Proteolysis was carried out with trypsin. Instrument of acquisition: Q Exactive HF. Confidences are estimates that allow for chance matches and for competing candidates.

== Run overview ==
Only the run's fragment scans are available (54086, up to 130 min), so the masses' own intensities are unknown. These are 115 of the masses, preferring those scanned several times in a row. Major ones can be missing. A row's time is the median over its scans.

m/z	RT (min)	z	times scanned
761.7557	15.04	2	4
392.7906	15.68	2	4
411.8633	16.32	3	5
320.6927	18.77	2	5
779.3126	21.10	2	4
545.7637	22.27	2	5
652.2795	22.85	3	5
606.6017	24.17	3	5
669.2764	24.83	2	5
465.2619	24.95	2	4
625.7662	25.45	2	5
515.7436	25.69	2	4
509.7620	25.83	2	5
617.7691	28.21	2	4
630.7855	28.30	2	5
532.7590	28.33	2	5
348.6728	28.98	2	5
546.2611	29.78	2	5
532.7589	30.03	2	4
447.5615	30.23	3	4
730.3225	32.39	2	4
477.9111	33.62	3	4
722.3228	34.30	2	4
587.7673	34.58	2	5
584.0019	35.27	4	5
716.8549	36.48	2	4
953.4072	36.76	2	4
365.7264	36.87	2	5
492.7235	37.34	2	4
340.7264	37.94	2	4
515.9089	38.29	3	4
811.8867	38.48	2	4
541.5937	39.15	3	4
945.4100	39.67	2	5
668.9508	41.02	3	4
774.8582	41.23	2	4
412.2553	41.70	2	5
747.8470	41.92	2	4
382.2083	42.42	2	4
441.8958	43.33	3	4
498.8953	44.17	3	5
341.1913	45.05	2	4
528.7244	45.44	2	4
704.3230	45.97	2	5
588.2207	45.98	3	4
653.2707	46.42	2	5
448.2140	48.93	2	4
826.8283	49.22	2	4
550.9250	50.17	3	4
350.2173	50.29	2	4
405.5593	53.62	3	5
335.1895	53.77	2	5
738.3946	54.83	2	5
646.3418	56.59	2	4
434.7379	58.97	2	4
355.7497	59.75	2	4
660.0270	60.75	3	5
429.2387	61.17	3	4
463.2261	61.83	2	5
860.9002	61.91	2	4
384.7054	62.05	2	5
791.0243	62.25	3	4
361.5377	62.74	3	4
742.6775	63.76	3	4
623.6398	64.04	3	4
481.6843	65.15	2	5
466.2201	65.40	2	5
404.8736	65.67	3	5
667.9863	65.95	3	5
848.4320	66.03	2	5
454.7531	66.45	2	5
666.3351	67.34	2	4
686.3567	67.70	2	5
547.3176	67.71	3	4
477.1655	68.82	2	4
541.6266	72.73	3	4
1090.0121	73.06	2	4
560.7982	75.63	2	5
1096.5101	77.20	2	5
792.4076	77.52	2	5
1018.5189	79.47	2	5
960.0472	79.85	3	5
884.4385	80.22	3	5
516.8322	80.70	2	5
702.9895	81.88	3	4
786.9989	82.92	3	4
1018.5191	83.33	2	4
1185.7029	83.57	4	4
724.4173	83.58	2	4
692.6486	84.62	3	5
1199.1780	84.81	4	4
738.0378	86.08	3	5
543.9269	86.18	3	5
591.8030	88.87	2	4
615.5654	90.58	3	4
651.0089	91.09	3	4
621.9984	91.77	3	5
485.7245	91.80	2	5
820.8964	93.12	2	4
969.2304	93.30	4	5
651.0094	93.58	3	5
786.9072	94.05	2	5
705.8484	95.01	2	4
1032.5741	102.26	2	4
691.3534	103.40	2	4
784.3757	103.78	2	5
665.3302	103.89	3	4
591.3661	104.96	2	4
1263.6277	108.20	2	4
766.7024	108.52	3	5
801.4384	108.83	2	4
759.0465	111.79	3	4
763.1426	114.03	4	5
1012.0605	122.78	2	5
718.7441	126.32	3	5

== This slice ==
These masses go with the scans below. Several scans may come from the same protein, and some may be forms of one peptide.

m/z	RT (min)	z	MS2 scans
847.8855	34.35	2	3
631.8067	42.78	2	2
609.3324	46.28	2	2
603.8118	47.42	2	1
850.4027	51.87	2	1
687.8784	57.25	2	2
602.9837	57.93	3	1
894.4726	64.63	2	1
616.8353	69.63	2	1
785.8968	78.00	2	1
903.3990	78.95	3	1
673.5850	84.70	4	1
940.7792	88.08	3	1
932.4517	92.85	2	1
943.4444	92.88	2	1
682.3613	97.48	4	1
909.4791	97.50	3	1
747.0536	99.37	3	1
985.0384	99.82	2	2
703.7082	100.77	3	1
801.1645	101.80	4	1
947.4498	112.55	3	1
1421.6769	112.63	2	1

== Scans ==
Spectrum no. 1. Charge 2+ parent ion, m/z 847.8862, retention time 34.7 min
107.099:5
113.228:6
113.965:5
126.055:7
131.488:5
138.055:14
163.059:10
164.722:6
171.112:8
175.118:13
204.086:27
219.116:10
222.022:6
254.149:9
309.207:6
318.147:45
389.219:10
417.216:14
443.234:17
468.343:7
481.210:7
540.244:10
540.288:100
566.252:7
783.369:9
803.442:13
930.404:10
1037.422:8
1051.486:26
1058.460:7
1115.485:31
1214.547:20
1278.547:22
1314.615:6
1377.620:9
Annotated peaks:
mz,ion
540.288,y5
318.147,b3
1115.485,y10
1051.486,y10-CH4SO
1278.547,y11
1214.547,y11-CH4SO
443.234,y4
417.216,b4
175.118,y1
930.404,y8
389.219,a4
1377.620,y12
254.149,b3-CH4SO
783.369,y7
171.112,b2
1058.460,y9
481.210,internal AM[+15.9949]VY
Proposed sequence: VAM[+15.9949]VYGQM[+15.9949]NEPPGNR, firm

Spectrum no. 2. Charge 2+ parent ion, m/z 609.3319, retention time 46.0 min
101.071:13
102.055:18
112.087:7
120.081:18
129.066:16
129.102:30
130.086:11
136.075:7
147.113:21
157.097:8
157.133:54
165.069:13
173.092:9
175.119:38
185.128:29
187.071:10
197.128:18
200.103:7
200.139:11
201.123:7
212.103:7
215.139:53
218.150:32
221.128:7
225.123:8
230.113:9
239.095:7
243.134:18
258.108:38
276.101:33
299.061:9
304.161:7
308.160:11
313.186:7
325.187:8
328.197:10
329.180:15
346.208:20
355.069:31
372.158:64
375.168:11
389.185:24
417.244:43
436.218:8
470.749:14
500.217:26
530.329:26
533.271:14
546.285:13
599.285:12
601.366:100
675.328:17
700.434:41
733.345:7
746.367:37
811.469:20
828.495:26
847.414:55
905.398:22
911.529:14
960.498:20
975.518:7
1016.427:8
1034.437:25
Annotated peaks:
mz,ion
601.366,y6
372.158,b3-H2O
157.133,internal AL-CO
215.139,a2
417.244,y4
700.434,y7
276.101,internal M[+15.9949]Q
218.150,y2
129.102,y1-H2O
185.128,internal AL
530.329,y5
500.217,b4-H2O
828.495,y8
389.185,internal IM[+15.9949]Q
147.113,y1
346.208,y3
811.469,y8-NH3
243.134,b2
102.055,a1
329.180,y3-NH3
911.529,y9-CH4SO
101.071,immonium Q
599.285,b5-H2O
375.168,internal M[+15.9949]QV
130.086,y1-NH3
200.139,y2-H2O
328.197,y3-H2O
225.123,b2-H2O
201.123,y2-NH3
975.518,y9
200.103,internal AQ
313.186,internal LAQ
Proposed sequence: EIM[+15.9949]QVALAQAK, firm

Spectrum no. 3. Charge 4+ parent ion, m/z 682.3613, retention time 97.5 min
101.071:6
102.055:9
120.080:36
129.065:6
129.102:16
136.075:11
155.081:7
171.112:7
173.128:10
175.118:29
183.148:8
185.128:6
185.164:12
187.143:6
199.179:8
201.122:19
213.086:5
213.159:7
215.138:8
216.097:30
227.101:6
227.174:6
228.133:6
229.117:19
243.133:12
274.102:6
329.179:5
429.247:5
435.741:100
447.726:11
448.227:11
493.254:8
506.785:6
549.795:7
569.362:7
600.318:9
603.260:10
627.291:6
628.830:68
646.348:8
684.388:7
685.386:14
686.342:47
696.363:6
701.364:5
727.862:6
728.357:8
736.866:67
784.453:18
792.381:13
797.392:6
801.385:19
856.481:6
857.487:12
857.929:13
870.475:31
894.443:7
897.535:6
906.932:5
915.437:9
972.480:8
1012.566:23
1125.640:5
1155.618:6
Annotated peaks:
mz,ion
435.741,y7^2+
628.830,y11^2+
736.866,y13^2+
686.342,y12^2+
870.475,y7
216.097,b2
175.118,y1
1012.566,b9
201.122,internal LD-CO
801.385,y14^2+
229.117,internal LD
784.453,b7
685.386,b6
857.929,y15^2+
792.381,y14-H2O^2+
185.164,internal LV-CO
243.133,internal LE
915.437,y16^2+
102.055,immonium E
600.318,y10^2+
493.254,y8^2+
215.138,internal TL
728.357,y13-NH3^2+
213.159,internal LV
549.795,y9^2+
274.102,internal TN[+0.9840]G
187.143,internal TL-CO
185.128,internal AI
696.363,internal PEEAIR
228.133,internal NL
506.785,b9^2+
727.862,y13-H2O^2+
227.101,internal PE
897.535,b8
1125.640,b10
213.086,internal DP
329.179,b3
906.932,y16-NH3^2+
Proposed sequence: TNLDKLVIDLETN[+0.9840]GTLDPEEAIRR, firm

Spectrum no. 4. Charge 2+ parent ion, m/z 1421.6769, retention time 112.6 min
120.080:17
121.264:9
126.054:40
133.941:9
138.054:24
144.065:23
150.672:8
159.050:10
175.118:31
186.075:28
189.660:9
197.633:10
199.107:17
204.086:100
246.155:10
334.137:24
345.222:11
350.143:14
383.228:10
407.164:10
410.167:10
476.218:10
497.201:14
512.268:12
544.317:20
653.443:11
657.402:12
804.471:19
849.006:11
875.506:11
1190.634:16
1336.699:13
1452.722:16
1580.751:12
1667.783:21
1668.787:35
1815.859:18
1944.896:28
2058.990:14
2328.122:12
Annotated peaks:
mz,ion
1668.787,y15 M+1
175.118,y1
334.137,b3-H2O
1667.783,y15
544.317,y5
804.471,y7
120.080,immonium F
497.201,b4-H2O
1336.699,y12
657.402,y6
512.268,internal PTALE
1580.751,y14
345.222,y3
875.506,y8
246.155,y2
383.228,internal PTAL
Proposed sequence: YTSYPTALEFSEDFGEQAFLQAVAR picked at isotope +2, good

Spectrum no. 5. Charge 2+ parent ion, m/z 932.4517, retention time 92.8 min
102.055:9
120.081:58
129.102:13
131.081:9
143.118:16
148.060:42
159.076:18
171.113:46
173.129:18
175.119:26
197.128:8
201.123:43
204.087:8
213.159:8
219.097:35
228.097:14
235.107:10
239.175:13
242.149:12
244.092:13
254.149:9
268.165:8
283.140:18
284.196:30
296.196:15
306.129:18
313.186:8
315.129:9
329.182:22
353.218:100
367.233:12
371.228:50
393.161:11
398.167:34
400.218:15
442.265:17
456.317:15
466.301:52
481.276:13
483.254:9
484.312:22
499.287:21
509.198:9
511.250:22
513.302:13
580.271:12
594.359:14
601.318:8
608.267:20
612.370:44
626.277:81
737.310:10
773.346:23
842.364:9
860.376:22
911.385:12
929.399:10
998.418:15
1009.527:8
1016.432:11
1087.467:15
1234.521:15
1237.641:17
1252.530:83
Annotated peaks:
mz,ion
353.218,b4-H2O
1252.530,y12
626.277,internal PGQDLD
120.081,immonium F
466.301,b5-H2O
371.228,b4
171.113,b2
612.370,b6
201.123,internal IS
148.060,y1
219.097,y2
398.167,internal PGQD
284.196,b3
511.250,internal PGQDL
484.312,b5
329.182,internal SLQ
283.140,internal QPG
306.129,y3
173.129,internal IS-CO
159.076,internal SA
1237.641,b12
442.265,internal ISLQ
143.118,a2
1234.521,y12-H2O
456.317,a5
594.359,b6-H2O
244.092,internal QD
242.149,internal LQ
393.161,y4
235.107,internal FS
102.055,immonium E
131.081,internal SA-CO
1009.527,b10
213.159,internal VI
Proposed sequence: AVISLQPGQDLDFSSSAE, firm

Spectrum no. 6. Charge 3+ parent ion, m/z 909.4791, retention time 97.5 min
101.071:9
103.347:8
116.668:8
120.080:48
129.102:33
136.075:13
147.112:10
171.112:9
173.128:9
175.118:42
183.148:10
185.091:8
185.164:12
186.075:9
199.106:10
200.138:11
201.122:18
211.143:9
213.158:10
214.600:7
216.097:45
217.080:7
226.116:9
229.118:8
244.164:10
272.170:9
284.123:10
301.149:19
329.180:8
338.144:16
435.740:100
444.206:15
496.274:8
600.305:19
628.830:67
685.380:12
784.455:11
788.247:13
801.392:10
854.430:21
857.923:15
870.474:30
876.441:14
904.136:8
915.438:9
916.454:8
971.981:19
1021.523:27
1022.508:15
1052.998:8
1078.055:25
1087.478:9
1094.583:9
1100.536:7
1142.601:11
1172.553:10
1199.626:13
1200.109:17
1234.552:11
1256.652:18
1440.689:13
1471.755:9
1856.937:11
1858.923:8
Same neutral mass as scan 3, at another charge and at about the same time. Shared peaks include scan 3's b7, y1, y7, y7^2+, y11^2+, y14^2+, y15^2+ and y16^2+.
Annotated peaks:
mz,ion
435.740,y7^2+
628.830,y11^2+
216.097,b2
175.118,y1
870.474,y7
1021.523,y18^2+
1078.055,y19^2+
971.981,y17^2+
1256.652,y11
201.122,internal LD-CO
444.206,b4
857.923,y15^2+
1199.626,y10
185.164,internal LV-CO
685.380,b6
1856.937,b17
784.455,b7
801.392,y14^2+
213.158,internal LV
915.438,y16^2+
229.118,internal LD
329.180,b3
217.080,internal TN[+0.9840]
Proposed sequence: TNLDKLVIDLETN[+0.9840]GTLDPEEAIRR, firm

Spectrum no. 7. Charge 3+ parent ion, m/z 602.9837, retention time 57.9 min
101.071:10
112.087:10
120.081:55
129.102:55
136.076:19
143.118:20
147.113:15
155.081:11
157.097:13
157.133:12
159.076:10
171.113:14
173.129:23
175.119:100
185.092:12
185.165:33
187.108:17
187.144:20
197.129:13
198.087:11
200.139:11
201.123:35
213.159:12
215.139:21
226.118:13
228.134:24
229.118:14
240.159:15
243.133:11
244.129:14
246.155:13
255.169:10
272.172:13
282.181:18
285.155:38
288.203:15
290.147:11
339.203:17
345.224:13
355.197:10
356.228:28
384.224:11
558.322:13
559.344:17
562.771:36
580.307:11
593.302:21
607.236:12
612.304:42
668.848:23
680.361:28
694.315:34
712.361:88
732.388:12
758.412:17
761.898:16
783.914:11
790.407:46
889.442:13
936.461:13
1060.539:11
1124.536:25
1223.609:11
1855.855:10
Annotated peaks:
mz,ion
175.119,y1
712.361,y13^2+
790.407,y15^2+
612.304,y11^2+
285.155,b4
562.771,y10^2+
694.315,y6
680.361,y13-CH4SO^2+
356.228,a5
1124.536,y10
228.134,b3
668.848,y12^2+
758.412,y7-CH4SO
761.898,y14^2+
244.129,internal GVS
226.118,internal GVS-H2O
936.461,y8
580.307,y11-CH4SO^2+
200.139,a3
290.147,y2
1060.539,y10-CH4SO
384.224,b5
1223.609,y11
112.087,immonium R-NH3
Proposed sequence: GGLGVSIVSTNKGVM[+15.9949]TDR, firm

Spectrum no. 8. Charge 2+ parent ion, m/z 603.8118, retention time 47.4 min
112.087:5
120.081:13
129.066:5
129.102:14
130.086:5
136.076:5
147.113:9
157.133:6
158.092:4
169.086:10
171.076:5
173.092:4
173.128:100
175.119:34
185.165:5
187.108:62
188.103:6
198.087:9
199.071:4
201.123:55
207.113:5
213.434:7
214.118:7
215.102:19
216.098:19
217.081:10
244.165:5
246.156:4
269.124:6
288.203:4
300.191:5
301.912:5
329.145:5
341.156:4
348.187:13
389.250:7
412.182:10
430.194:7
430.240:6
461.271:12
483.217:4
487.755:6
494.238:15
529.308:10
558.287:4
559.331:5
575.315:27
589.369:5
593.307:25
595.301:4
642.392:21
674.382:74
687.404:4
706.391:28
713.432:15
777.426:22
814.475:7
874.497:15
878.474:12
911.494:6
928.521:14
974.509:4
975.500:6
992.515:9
Annotated peaks:
mz,ion
187.108,a2
175.119,y1
706.391,y6
593.307,y5
777.426,y7
642.392,y6-CH4SO
215.102,b2
494.238,y4
713.432,y7-CH4SO
928.521,y9-CH4SO
878.474,y8
412.182,b4-H2O
529.308,y5-CH4SO
992.515,y9
814.475,y8-CH4SO
430.194,b4
487.755,y9-H2O^2+
975.500,y9-NH3
430.240,y4-CH4SO
329.145,b3
112.087,immonium R-NH3
246.156,y2
158.092,y1-NH3
974.509,y9-H2O
595.301,precursor-NH3^2+
483.217,b5-H2O
Proposed sequence: DVNTALVM[+15.9949]TAR, firm

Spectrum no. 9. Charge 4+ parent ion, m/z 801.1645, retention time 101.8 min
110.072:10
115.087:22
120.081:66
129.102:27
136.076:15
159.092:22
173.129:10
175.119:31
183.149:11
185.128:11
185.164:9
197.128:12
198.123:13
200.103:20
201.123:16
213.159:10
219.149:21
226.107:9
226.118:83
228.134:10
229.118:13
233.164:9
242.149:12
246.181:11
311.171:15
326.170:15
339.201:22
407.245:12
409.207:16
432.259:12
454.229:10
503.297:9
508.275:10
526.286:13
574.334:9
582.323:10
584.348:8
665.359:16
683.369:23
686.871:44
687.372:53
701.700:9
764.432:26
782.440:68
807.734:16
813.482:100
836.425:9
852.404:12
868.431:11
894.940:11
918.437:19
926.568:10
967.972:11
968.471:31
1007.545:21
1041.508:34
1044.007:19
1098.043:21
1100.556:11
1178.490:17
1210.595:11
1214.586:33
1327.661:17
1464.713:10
Annotated peaks:
mz,ion
782.440,b8
120.081,b3-H2O^2+
1041.508,y18^2+
1214.586,y11
129.102,y1-H2O
764.432,b8-H2O
683.369,b7
339.201,internal PQI
159.092,immonium W
1098.043,y19^2+
1007.545,b10
918.437,y16^2+
1327.661,y12
665.359,b7-H2O
136.076,immonium Y
326.170,internal PVE
526.286,internal PVETV
852.404,y15-NH3^2+
432.259,y3
246.181,y2
967.972,y17^2+
1210.595,y21^2+
228.134,internal IGG
110.072,immonium H
1464.713,y13
582.323,b6
503.297,y4
836.425,y7
574.334,y5
Proposed sequence: AGKPVETVPQIFVDQQHIGGYTDFAAWVK, firm

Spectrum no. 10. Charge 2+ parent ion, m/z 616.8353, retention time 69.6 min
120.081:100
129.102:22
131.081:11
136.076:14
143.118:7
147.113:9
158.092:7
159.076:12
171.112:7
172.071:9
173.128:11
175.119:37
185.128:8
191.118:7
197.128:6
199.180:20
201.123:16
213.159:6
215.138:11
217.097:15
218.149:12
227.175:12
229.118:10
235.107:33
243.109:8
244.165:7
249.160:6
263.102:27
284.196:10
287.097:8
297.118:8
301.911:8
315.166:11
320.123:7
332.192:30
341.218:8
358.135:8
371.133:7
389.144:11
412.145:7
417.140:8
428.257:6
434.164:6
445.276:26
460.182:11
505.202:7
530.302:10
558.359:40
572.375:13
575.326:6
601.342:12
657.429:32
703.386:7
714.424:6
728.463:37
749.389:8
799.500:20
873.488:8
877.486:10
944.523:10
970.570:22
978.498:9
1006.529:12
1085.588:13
Annotated peaks:
mz,ion
120.081,immonium F
558.359,y5
728.463,y7
235.107,a2
657.429,y6
332.192,y3
263.102,b2
445.276,y4
970.570,y10
129.102,y1-H2O
199.180,internal LL-CO
799.500,y8
201.123,y2-NH3
1085.588,y11
218.149,y2
227.175,internal LL
315.166,y3-NH3
284.196,internal AVL
172.071,internal GN
147.113,y1
417.140,b4-NH3
358.135,internal DGNA
243.109,internal GNA
341.218,internal LLN
287.097,internal DGN
505.202,b5
171.112,internal AV
320.123,b3
143.118,internal AV-CO
213.159,internal VL
434.164,b4
Proposed sequence: FDGNAAVLLNAK, firm

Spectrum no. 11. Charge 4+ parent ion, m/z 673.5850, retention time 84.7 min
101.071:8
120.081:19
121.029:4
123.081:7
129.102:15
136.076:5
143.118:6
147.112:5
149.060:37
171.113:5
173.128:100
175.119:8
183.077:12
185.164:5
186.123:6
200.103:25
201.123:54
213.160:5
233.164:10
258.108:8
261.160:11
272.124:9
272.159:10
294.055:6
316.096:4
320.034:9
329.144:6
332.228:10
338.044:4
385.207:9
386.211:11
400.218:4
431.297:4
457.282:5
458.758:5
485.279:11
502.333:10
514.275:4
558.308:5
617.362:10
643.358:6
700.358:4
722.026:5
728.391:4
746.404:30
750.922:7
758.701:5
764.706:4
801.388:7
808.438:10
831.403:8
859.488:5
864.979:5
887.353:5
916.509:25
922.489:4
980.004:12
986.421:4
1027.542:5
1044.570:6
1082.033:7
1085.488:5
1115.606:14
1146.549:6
Annotated peaks:
mz,ion
173.128,a2
201.123,b2
746.404,y7
200.103,internal AQ
916.509,y9
129.102,y1-H2O
1115.606,y11
980.004,y19^2+
272.159,b3
617.362,y6
332.228,y3
502.333,y5
808.438,y16^2+
101.071,immonium Q
258.108,internal QE
1082.033,y21^2+
750.922,y15^2+
186.123,internal GK
143.118,internal AV-CO
329.144,internal AQE
1146.549,y22^2+
643.358,y13^2+
1044.570,y10
458.758,y9^2+
171.113,internal AV
147.112,y1
558.308,y11^2+
864.979,y17^2+
1027.542,y10-NH3
859.488,y8
514.275,y10-NH3^2+
431.297,y4
764.706,y22^3+
400.218,b4
922.489,y18^2+
728.391,y7-H2O
Proposed sequence: SLAQEGM[+15.9949]DDLDSKAVAQGIEDAVGKK, firm

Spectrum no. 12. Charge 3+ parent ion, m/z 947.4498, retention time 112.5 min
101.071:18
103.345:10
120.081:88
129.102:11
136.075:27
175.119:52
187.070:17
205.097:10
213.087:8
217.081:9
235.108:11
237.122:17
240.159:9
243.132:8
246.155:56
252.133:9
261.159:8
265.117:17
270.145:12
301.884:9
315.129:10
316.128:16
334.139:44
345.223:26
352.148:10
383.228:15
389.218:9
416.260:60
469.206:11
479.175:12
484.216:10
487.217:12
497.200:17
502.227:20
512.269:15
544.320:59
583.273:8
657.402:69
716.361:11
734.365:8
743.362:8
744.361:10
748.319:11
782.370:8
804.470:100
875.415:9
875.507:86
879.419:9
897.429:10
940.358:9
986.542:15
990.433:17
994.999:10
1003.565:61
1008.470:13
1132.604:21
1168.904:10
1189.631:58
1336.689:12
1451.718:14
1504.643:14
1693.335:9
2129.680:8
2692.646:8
Annotated peaks:
mz,ion
804.470,y7
120.081,immonium F
875.507,y8
657.402,y6
1003.565,y9
416.260,y4
544.320,y5
1189.631,y11
246.155,y2
175.119,y1
334.139,b3-H2O
136.075,immonium Y
345.223,y3
1132.604,y10
101.071,immonium Q
497.200,b4-H2O
237.122,a2
187.070,internal GE
265.117,b2
383.228,internal PTAL
512.269,internal PTALE
986.542,y9-NH3
1504.643,b13
1451.718,y13
1008.470,b9-H2O
479.175,internal FSED
1336.689,y12
270.145,internal PTA
235.108,internal FS
205.097,internal FG
315.129,internal GEQ
897.429,b8
352.148,b3
389.218,internal FLQ
252.133,internal PTA-H2O
217.081,internal SE
879.419,b8-H2O
261.159,internal FL
243.132,internal LE
782.370,y14-NH3^2+
Proposed sequence: YTSYPTALEFSEDFGEQAFLQAVAR, firm

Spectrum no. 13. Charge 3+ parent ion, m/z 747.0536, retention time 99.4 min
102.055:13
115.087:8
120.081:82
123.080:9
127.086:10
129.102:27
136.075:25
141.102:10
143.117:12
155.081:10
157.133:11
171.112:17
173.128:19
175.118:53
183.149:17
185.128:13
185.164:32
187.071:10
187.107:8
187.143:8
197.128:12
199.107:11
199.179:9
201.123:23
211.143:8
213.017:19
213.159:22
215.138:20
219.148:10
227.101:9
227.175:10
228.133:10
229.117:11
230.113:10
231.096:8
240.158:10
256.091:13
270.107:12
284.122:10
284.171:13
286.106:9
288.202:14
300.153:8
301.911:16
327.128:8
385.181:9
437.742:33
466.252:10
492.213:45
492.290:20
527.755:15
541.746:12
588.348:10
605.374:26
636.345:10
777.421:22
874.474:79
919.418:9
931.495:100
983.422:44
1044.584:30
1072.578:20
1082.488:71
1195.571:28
Annotated peaks:
mz,ion
931.495,y9
120.081,immonium F
874.474,y8
1082.488,b10
175.118,y1
492.213,b9^2+
983.422,b9
437.742,y8^2+
185.164,internal VI-CO
1044.584,y10
1195.571,b11
605.374,y5
201.123,internal DL-CO
213.159,internal VI
777.421,y7
492.290,y4
171.112,internal AV
288.202,y2
185.128,b2
270.107,internal PGD
143.117,internal AV-CO
541.746,b10^2+
229.117,internal DL
157.133,a2
466.252,y9^2+
155.081,internal GP
588.348,y5-NH3
227.175,internal IL
187.071,internal AD
127.086,internal GP-CO
199.179,internal IL-CO
919.418,b9-CH4SO
327.128,internal GPGD
Proposed sequence: IAVM[+15.9949]HNADDVILGPGDLGFLR, firm

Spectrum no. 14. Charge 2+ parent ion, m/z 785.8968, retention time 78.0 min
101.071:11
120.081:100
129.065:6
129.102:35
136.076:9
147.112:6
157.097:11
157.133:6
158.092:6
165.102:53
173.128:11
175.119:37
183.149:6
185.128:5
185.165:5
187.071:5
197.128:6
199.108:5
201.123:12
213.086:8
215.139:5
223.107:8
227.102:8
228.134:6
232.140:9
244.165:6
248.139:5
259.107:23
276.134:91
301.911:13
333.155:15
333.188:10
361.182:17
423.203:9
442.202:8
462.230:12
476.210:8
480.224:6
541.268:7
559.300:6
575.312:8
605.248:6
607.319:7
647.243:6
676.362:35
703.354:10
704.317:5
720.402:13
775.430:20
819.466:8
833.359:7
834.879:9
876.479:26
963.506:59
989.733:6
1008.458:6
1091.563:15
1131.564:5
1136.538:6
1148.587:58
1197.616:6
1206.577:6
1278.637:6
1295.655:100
Annotated peaks:
mz,ion
120.081,immonium F
1295.655,y12
276.134,b2
963.506,y9
1148.587,y11
175.119,y1
676.362,y6
876.479,y8
259.107,b2-NH3
775.430,y7
333.155,internal QFG
1091.563,y10
201.123,internal TV
462.230,y4
101.071,immonium Q
173.128,internal TV-CO
333.188,y3
703.354,y13-H2O^2+
423.203,b3
232.140,y2
575.312,y5
1278.637,y12-NH3
197.128,internal TL-H2O
480.224,b4
158.092,y1-NH3
215.139,internal TL
248.139,a2
1131.564,y11-NH3
Proposed sequence: FQFGQSTVTLETGR, firm

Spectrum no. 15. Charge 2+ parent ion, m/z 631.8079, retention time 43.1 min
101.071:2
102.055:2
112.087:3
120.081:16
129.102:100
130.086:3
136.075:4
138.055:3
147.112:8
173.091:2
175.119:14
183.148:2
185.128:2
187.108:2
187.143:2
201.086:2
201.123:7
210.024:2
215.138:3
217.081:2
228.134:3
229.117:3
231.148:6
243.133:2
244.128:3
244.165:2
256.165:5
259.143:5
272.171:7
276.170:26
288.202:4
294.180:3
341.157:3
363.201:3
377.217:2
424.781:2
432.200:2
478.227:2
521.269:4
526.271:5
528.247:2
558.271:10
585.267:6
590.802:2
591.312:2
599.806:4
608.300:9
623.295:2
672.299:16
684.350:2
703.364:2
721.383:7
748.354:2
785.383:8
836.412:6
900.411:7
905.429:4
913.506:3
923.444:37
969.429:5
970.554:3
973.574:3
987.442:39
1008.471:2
Annotated peaks:
mz,ion
129.102,y1-H2O
987.442,y9
923.444,y9-CH4SO
276.170,b2
120.081,immonium F
672.299,y6
558.271,y10^2+
608.300,y6-CH4SO
785.383,y7
147.112,y1
900.411,y8
721.383,y7-CH4SO
585.267,y5
836.412,y8-CH4SO
526.271,y10-CH4SO^2+
969.429,b9
259.143,b2-NH3
599.806,precursor-CH4SO^2+
905.429,b9-CH4SO
521.269,y5-CH4SO
294.180,y2
363.201,b3
130.086,y1-NH3
623.295,precursor-NH3^2+
478.227,b4
377.217,y3-CH4SO
591.312,b5
528.247,y4
Proposed sequence: FKSDISGSM[+15.9949]FK, firm

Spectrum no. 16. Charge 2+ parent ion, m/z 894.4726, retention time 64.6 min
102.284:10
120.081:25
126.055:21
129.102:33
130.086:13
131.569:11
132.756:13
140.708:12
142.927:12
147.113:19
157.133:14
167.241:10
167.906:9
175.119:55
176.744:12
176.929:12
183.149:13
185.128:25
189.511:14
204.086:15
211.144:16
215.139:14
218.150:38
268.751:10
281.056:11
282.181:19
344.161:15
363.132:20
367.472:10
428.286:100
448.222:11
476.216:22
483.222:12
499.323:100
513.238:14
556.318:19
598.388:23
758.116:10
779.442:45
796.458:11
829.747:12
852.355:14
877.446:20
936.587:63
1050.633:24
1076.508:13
Annotated peaks:
mz,ion
428.286,y4
499.323,y5
936.587,y9
218.150,y2
129.102,y1-H2O
185.128,b2
1050.633,y10
598.388,y6
363.132,internal TM[+15.9949]N
282.181,internal API
147.113,y1
211.144,internal PI
157.133,a2
852.355,b8
130.086,y1-NH3
183.149,internal PI-CO
Proposed sequence: LAASM[+15.9949]TM[+15.9949]NPQLVAPIAK, firm

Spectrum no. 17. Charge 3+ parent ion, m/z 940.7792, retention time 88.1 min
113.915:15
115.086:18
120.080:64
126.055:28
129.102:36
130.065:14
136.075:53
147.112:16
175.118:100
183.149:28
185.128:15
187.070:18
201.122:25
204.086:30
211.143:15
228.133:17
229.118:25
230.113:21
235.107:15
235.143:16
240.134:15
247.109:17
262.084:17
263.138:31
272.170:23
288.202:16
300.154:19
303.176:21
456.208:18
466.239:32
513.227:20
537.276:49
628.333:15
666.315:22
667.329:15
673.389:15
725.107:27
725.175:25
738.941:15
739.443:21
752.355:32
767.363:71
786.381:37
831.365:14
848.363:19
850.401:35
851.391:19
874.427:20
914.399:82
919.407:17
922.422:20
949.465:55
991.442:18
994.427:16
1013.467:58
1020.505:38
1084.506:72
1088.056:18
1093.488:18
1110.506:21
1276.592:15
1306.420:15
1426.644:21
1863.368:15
Annotated peaks:
mz,ion
175.118,y1
914.399,y7
1084.506,y9
767.363,y6
120.080,immonium F
1013.467,y8
949.465,y8-CH4SO
136.075,immonium Y
537.276,y4
1020.505,y9-CH4SO
850.401,y7-CH4SO
466.239,y3
752.355,b6
263.138,b2
229.118,internal VE
201.122,internal VE-CO
666.315,y5
303.176,y2
1426.644,y13
1110.506,b9
513.227,internal PSVGDG
991.442,b8-H2O
1093.488,b9-NH3
456.208,internal QETP
247.109,internal VM[+15.9949]
235.143,a2
235.107,internal AY
185.128,internal LA
Proposed sequence: YVVENFQETPSVGDGLAVM[+15.9949]TEAYQR picked at isotope +1, firm

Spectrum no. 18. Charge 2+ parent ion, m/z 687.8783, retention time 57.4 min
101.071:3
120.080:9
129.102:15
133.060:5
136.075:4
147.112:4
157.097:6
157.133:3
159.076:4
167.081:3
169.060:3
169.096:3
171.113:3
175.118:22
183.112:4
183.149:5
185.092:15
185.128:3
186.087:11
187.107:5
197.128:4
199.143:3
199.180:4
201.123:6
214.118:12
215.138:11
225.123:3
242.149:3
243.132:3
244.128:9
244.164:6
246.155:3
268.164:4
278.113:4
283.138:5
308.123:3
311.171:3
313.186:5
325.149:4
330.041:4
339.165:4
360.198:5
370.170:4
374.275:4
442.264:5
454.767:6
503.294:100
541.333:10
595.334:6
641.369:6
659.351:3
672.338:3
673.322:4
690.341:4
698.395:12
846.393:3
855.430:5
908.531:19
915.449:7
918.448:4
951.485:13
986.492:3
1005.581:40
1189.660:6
Annotated peaks:
mz,ion
503.294,y10^2+
1005.581,y10
175.118,y1
908.531,y9
185.092,internal PS
698.395,y7
186.087,b2
641.369,y6
157.097,internal PS-CO
1189.660,y12
595.334,y12^2+
454.767,y9^2+
360.198,y3
283.138,b3
370.170,b4
268.164,internal PIG
169.060,b2-NH3
167.081,internal PS-H2O
185.128,internal AL
659.351,b7-H2O
157.133,internal AL-CO
101.071,immonium Q
171.113,internal IG
242.149,internal ALG
169.096,internal PA
Proposed sequence: ANPSPPIGPALGQR, firm

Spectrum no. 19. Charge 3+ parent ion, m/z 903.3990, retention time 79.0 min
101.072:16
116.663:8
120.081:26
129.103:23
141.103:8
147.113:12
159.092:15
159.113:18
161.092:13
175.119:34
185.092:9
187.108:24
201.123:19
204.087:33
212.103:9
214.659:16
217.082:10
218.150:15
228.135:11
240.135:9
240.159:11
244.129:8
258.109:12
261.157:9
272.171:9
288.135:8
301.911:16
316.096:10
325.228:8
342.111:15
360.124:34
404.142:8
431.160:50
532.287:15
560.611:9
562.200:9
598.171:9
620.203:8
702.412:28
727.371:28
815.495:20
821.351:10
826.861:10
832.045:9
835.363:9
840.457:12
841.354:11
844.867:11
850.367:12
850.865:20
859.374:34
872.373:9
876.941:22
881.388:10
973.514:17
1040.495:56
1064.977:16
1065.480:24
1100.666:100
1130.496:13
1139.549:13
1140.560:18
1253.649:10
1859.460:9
Annotated peaks:
mz,ion
1040.495,y9
431.160,b4-NH3
360.124,b3-NH3
1065.480,y18^2+ M+1
129.103,y1-H2O
201.123,y2-NH3
1140.560,y10 M+1
1064.977,y18^2+
101.072,a1
218.150,y2
159.092,immonium W
532.287,y4
1139.549,y10
1130.496,y19^2+
147.113,y1
212.103,b2-H2O
562.200,b5-NH3
Proposed sequence: QTM[+15.9949]AMGC[+57.0215]WSEQELVGEQGHWQAK picked at isotope +1, good

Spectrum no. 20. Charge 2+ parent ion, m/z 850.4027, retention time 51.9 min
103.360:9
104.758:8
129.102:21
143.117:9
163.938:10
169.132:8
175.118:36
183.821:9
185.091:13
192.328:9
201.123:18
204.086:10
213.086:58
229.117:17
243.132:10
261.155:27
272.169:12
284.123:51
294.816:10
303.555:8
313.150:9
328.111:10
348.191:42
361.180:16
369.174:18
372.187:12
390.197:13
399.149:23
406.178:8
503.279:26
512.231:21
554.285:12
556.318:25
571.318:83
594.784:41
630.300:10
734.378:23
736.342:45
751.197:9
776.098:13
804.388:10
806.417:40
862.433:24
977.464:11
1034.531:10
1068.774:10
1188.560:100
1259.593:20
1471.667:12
Annotated peaks:
mz,ion
1188.560,y10
571.318,y5
213.086,internal DP
284.123,internal PDA
736.342,y13^2+
594.784,y10^2+
175.118,y1
862.433,y7
734.378,y6
399.149,internal DPDA
512.231,b5
1259.593,y11
201.123,a2
229.117,b2
361.180,y3
185.091,internal DP-CO
554.285,y5-NH3
1471.667,y13
977.464,y8
328.111,internal DPD
630.300,y11^2+
Proposed sequence: IDPDAPNDQYPIGER, firm

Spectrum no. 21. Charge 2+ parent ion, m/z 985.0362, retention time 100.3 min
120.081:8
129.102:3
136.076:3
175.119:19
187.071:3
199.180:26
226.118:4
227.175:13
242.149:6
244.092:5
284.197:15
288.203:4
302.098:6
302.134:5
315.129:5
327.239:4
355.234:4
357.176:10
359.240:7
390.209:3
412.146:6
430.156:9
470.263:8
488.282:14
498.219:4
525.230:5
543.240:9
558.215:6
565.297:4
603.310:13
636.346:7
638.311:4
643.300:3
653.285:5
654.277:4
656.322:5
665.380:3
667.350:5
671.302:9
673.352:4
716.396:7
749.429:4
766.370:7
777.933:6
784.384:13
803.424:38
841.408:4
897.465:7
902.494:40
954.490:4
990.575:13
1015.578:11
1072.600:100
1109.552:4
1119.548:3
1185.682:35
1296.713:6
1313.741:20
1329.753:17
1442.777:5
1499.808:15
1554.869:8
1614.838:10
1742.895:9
Annotated peaks:
mz,ion
1072.600,y10
902.494,y8
803.424,y7
1185.682,y11
199.180,a2
1313.741,y12
175.119,y1
284.197,b3
1499.808,y14
488.282,y4
227.175,b2
603.310,y5
784.384,b8
1015.578,y9
1614.838,y15
357.176,internal IGAD
430.156,internal DGEQ
1742.895,y17
470.263,b5
716.396,y6
359.240,y3
766.370,b8-H2O
897.465,b9
302.098,internal DGE
1296.713,y12-NH3
242.149,internal QI
1442.777,y13
656.322,b7
315.129,internal GEQ
244.092,internal GAD
288.203,y2
355.234,b4
638.311,b7-H2O
954.490,b10
327.239,a4
187.071,internal AD
Proposed sequence: LIGADGEQIGIVSIDEALR, firm

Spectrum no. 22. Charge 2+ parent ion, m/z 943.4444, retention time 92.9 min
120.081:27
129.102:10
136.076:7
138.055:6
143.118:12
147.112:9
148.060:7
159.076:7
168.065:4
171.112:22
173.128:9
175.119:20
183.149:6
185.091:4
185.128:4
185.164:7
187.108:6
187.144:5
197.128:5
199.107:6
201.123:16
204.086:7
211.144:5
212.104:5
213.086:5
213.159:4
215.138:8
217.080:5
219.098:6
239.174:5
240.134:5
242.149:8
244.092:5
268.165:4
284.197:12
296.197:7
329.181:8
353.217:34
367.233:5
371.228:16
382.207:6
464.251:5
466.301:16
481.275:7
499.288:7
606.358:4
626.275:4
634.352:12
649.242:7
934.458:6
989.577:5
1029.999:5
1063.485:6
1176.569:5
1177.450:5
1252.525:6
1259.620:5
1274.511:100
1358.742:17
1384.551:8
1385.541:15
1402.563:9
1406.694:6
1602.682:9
Against scan 5, this peptide measures about 21.99 Da heavier. Shared peaks include that scan's b2, b3, b4, y1 and y2. Moved by the same mass: scan 5's b12 to 1259.620, y12 to 1274.511.
Annotated peaks:
mz,ion
1274.511,y12
353.217,b4-H2O
120.081,immonium F
171.112,b2
371.228,b4
201.123,internal IS
466.301,b5-H2O
1385.541,y13-NH3
284.197,b3
143.118,a2
173.128,internal IS-CO
1402.563,y13
1602.682,y15
1384.551,y13-H2O
329.181,internal SLQ
242.149,internal LQ
185.164,internal VI-CO
148.060,y1
159.076,internal SA
1406.694,b13
219.098,y2
1259.620,b12
1177.450,y11
213.159,internal VI
Proposed sequence: AVISLQPGQDLDFSSSAE and a sodium ion in place of a proton (+21.982 Da), position not fixed by the fragments, good

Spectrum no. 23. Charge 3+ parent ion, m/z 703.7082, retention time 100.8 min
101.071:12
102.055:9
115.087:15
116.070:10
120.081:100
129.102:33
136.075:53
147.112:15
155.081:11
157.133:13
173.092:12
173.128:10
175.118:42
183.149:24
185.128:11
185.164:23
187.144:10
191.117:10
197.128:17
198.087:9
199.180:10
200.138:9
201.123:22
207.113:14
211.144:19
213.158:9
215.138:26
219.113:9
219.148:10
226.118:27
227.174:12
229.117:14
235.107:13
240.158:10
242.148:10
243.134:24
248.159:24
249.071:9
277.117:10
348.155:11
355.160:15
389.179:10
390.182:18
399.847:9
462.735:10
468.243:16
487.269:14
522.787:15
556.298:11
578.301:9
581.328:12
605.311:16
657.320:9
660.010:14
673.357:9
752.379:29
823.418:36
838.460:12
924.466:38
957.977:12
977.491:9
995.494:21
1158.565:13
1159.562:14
Annotated peaks: none
Proposed sequence: unknown

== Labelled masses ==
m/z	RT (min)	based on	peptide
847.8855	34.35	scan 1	VAM[+15.9949]VYGQM[+15.9949]NEPPGNR
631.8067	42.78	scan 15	FKSDISGSM[+15.9949]FK
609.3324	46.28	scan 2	EIM[+15.9949]QVALAQAK
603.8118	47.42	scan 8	DVNTALVM[+15.9949]TAR
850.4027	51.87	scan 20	IDPDAPNDQYPIGER
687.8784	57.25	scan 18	ANPSPPIGPALGQR
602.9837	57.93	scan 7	GGLGVSIVSTNKGVM[+15.9949]TDR
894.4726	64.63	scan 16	LAASM[+15.9949]TM[+15.9949]NPQLVAPIAK
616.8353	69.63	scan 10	FDGNAAVLLNAK
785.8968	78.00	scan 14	FQFGQSTVTLETGR
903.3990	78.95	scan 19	QTM[+15.9949]AMGC[+57.0215]WSEQELVGEQGHWQAK picked at isotope +1
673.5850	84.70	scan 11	SLAQEGM[+15.9949]DDLDSKAVAQGIEDAVGKK
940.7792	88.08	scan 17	YVVENFQETPSVGDGLAVM[+15.9949]TEAYQR picked at isotope +1
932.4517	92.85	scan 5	AVISLQPGQDLDFSSSAE
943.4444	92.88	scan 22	AVISLQPGQDLDFSSSAE with a sodium ion in place of a proton (+21.982 Da); the site is not settled
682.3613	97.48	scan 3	TNLDKLVIDLETN[+0.9840]GTLDPEEAIRR
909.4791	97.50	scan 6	TNLDKLVIDLETN[+0.9840]GTLDPEEAIRR
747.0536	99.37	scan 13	IAVM[+15.9949]HNADDVILGPGDLGFLR
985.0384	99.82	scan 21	LIGADGEQIGIVSIDEALR
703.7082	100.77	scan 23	no label
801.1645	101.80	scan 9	AGKPVETVPQIFVDQQHIGGYTDFAAWVK
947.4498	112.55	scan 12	YTSYPTALEFSEDFGEQAFLQAVAR
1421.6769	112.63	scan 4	YTSYPTALEFSEDFGEQAFLQAVAR picked at isotope +2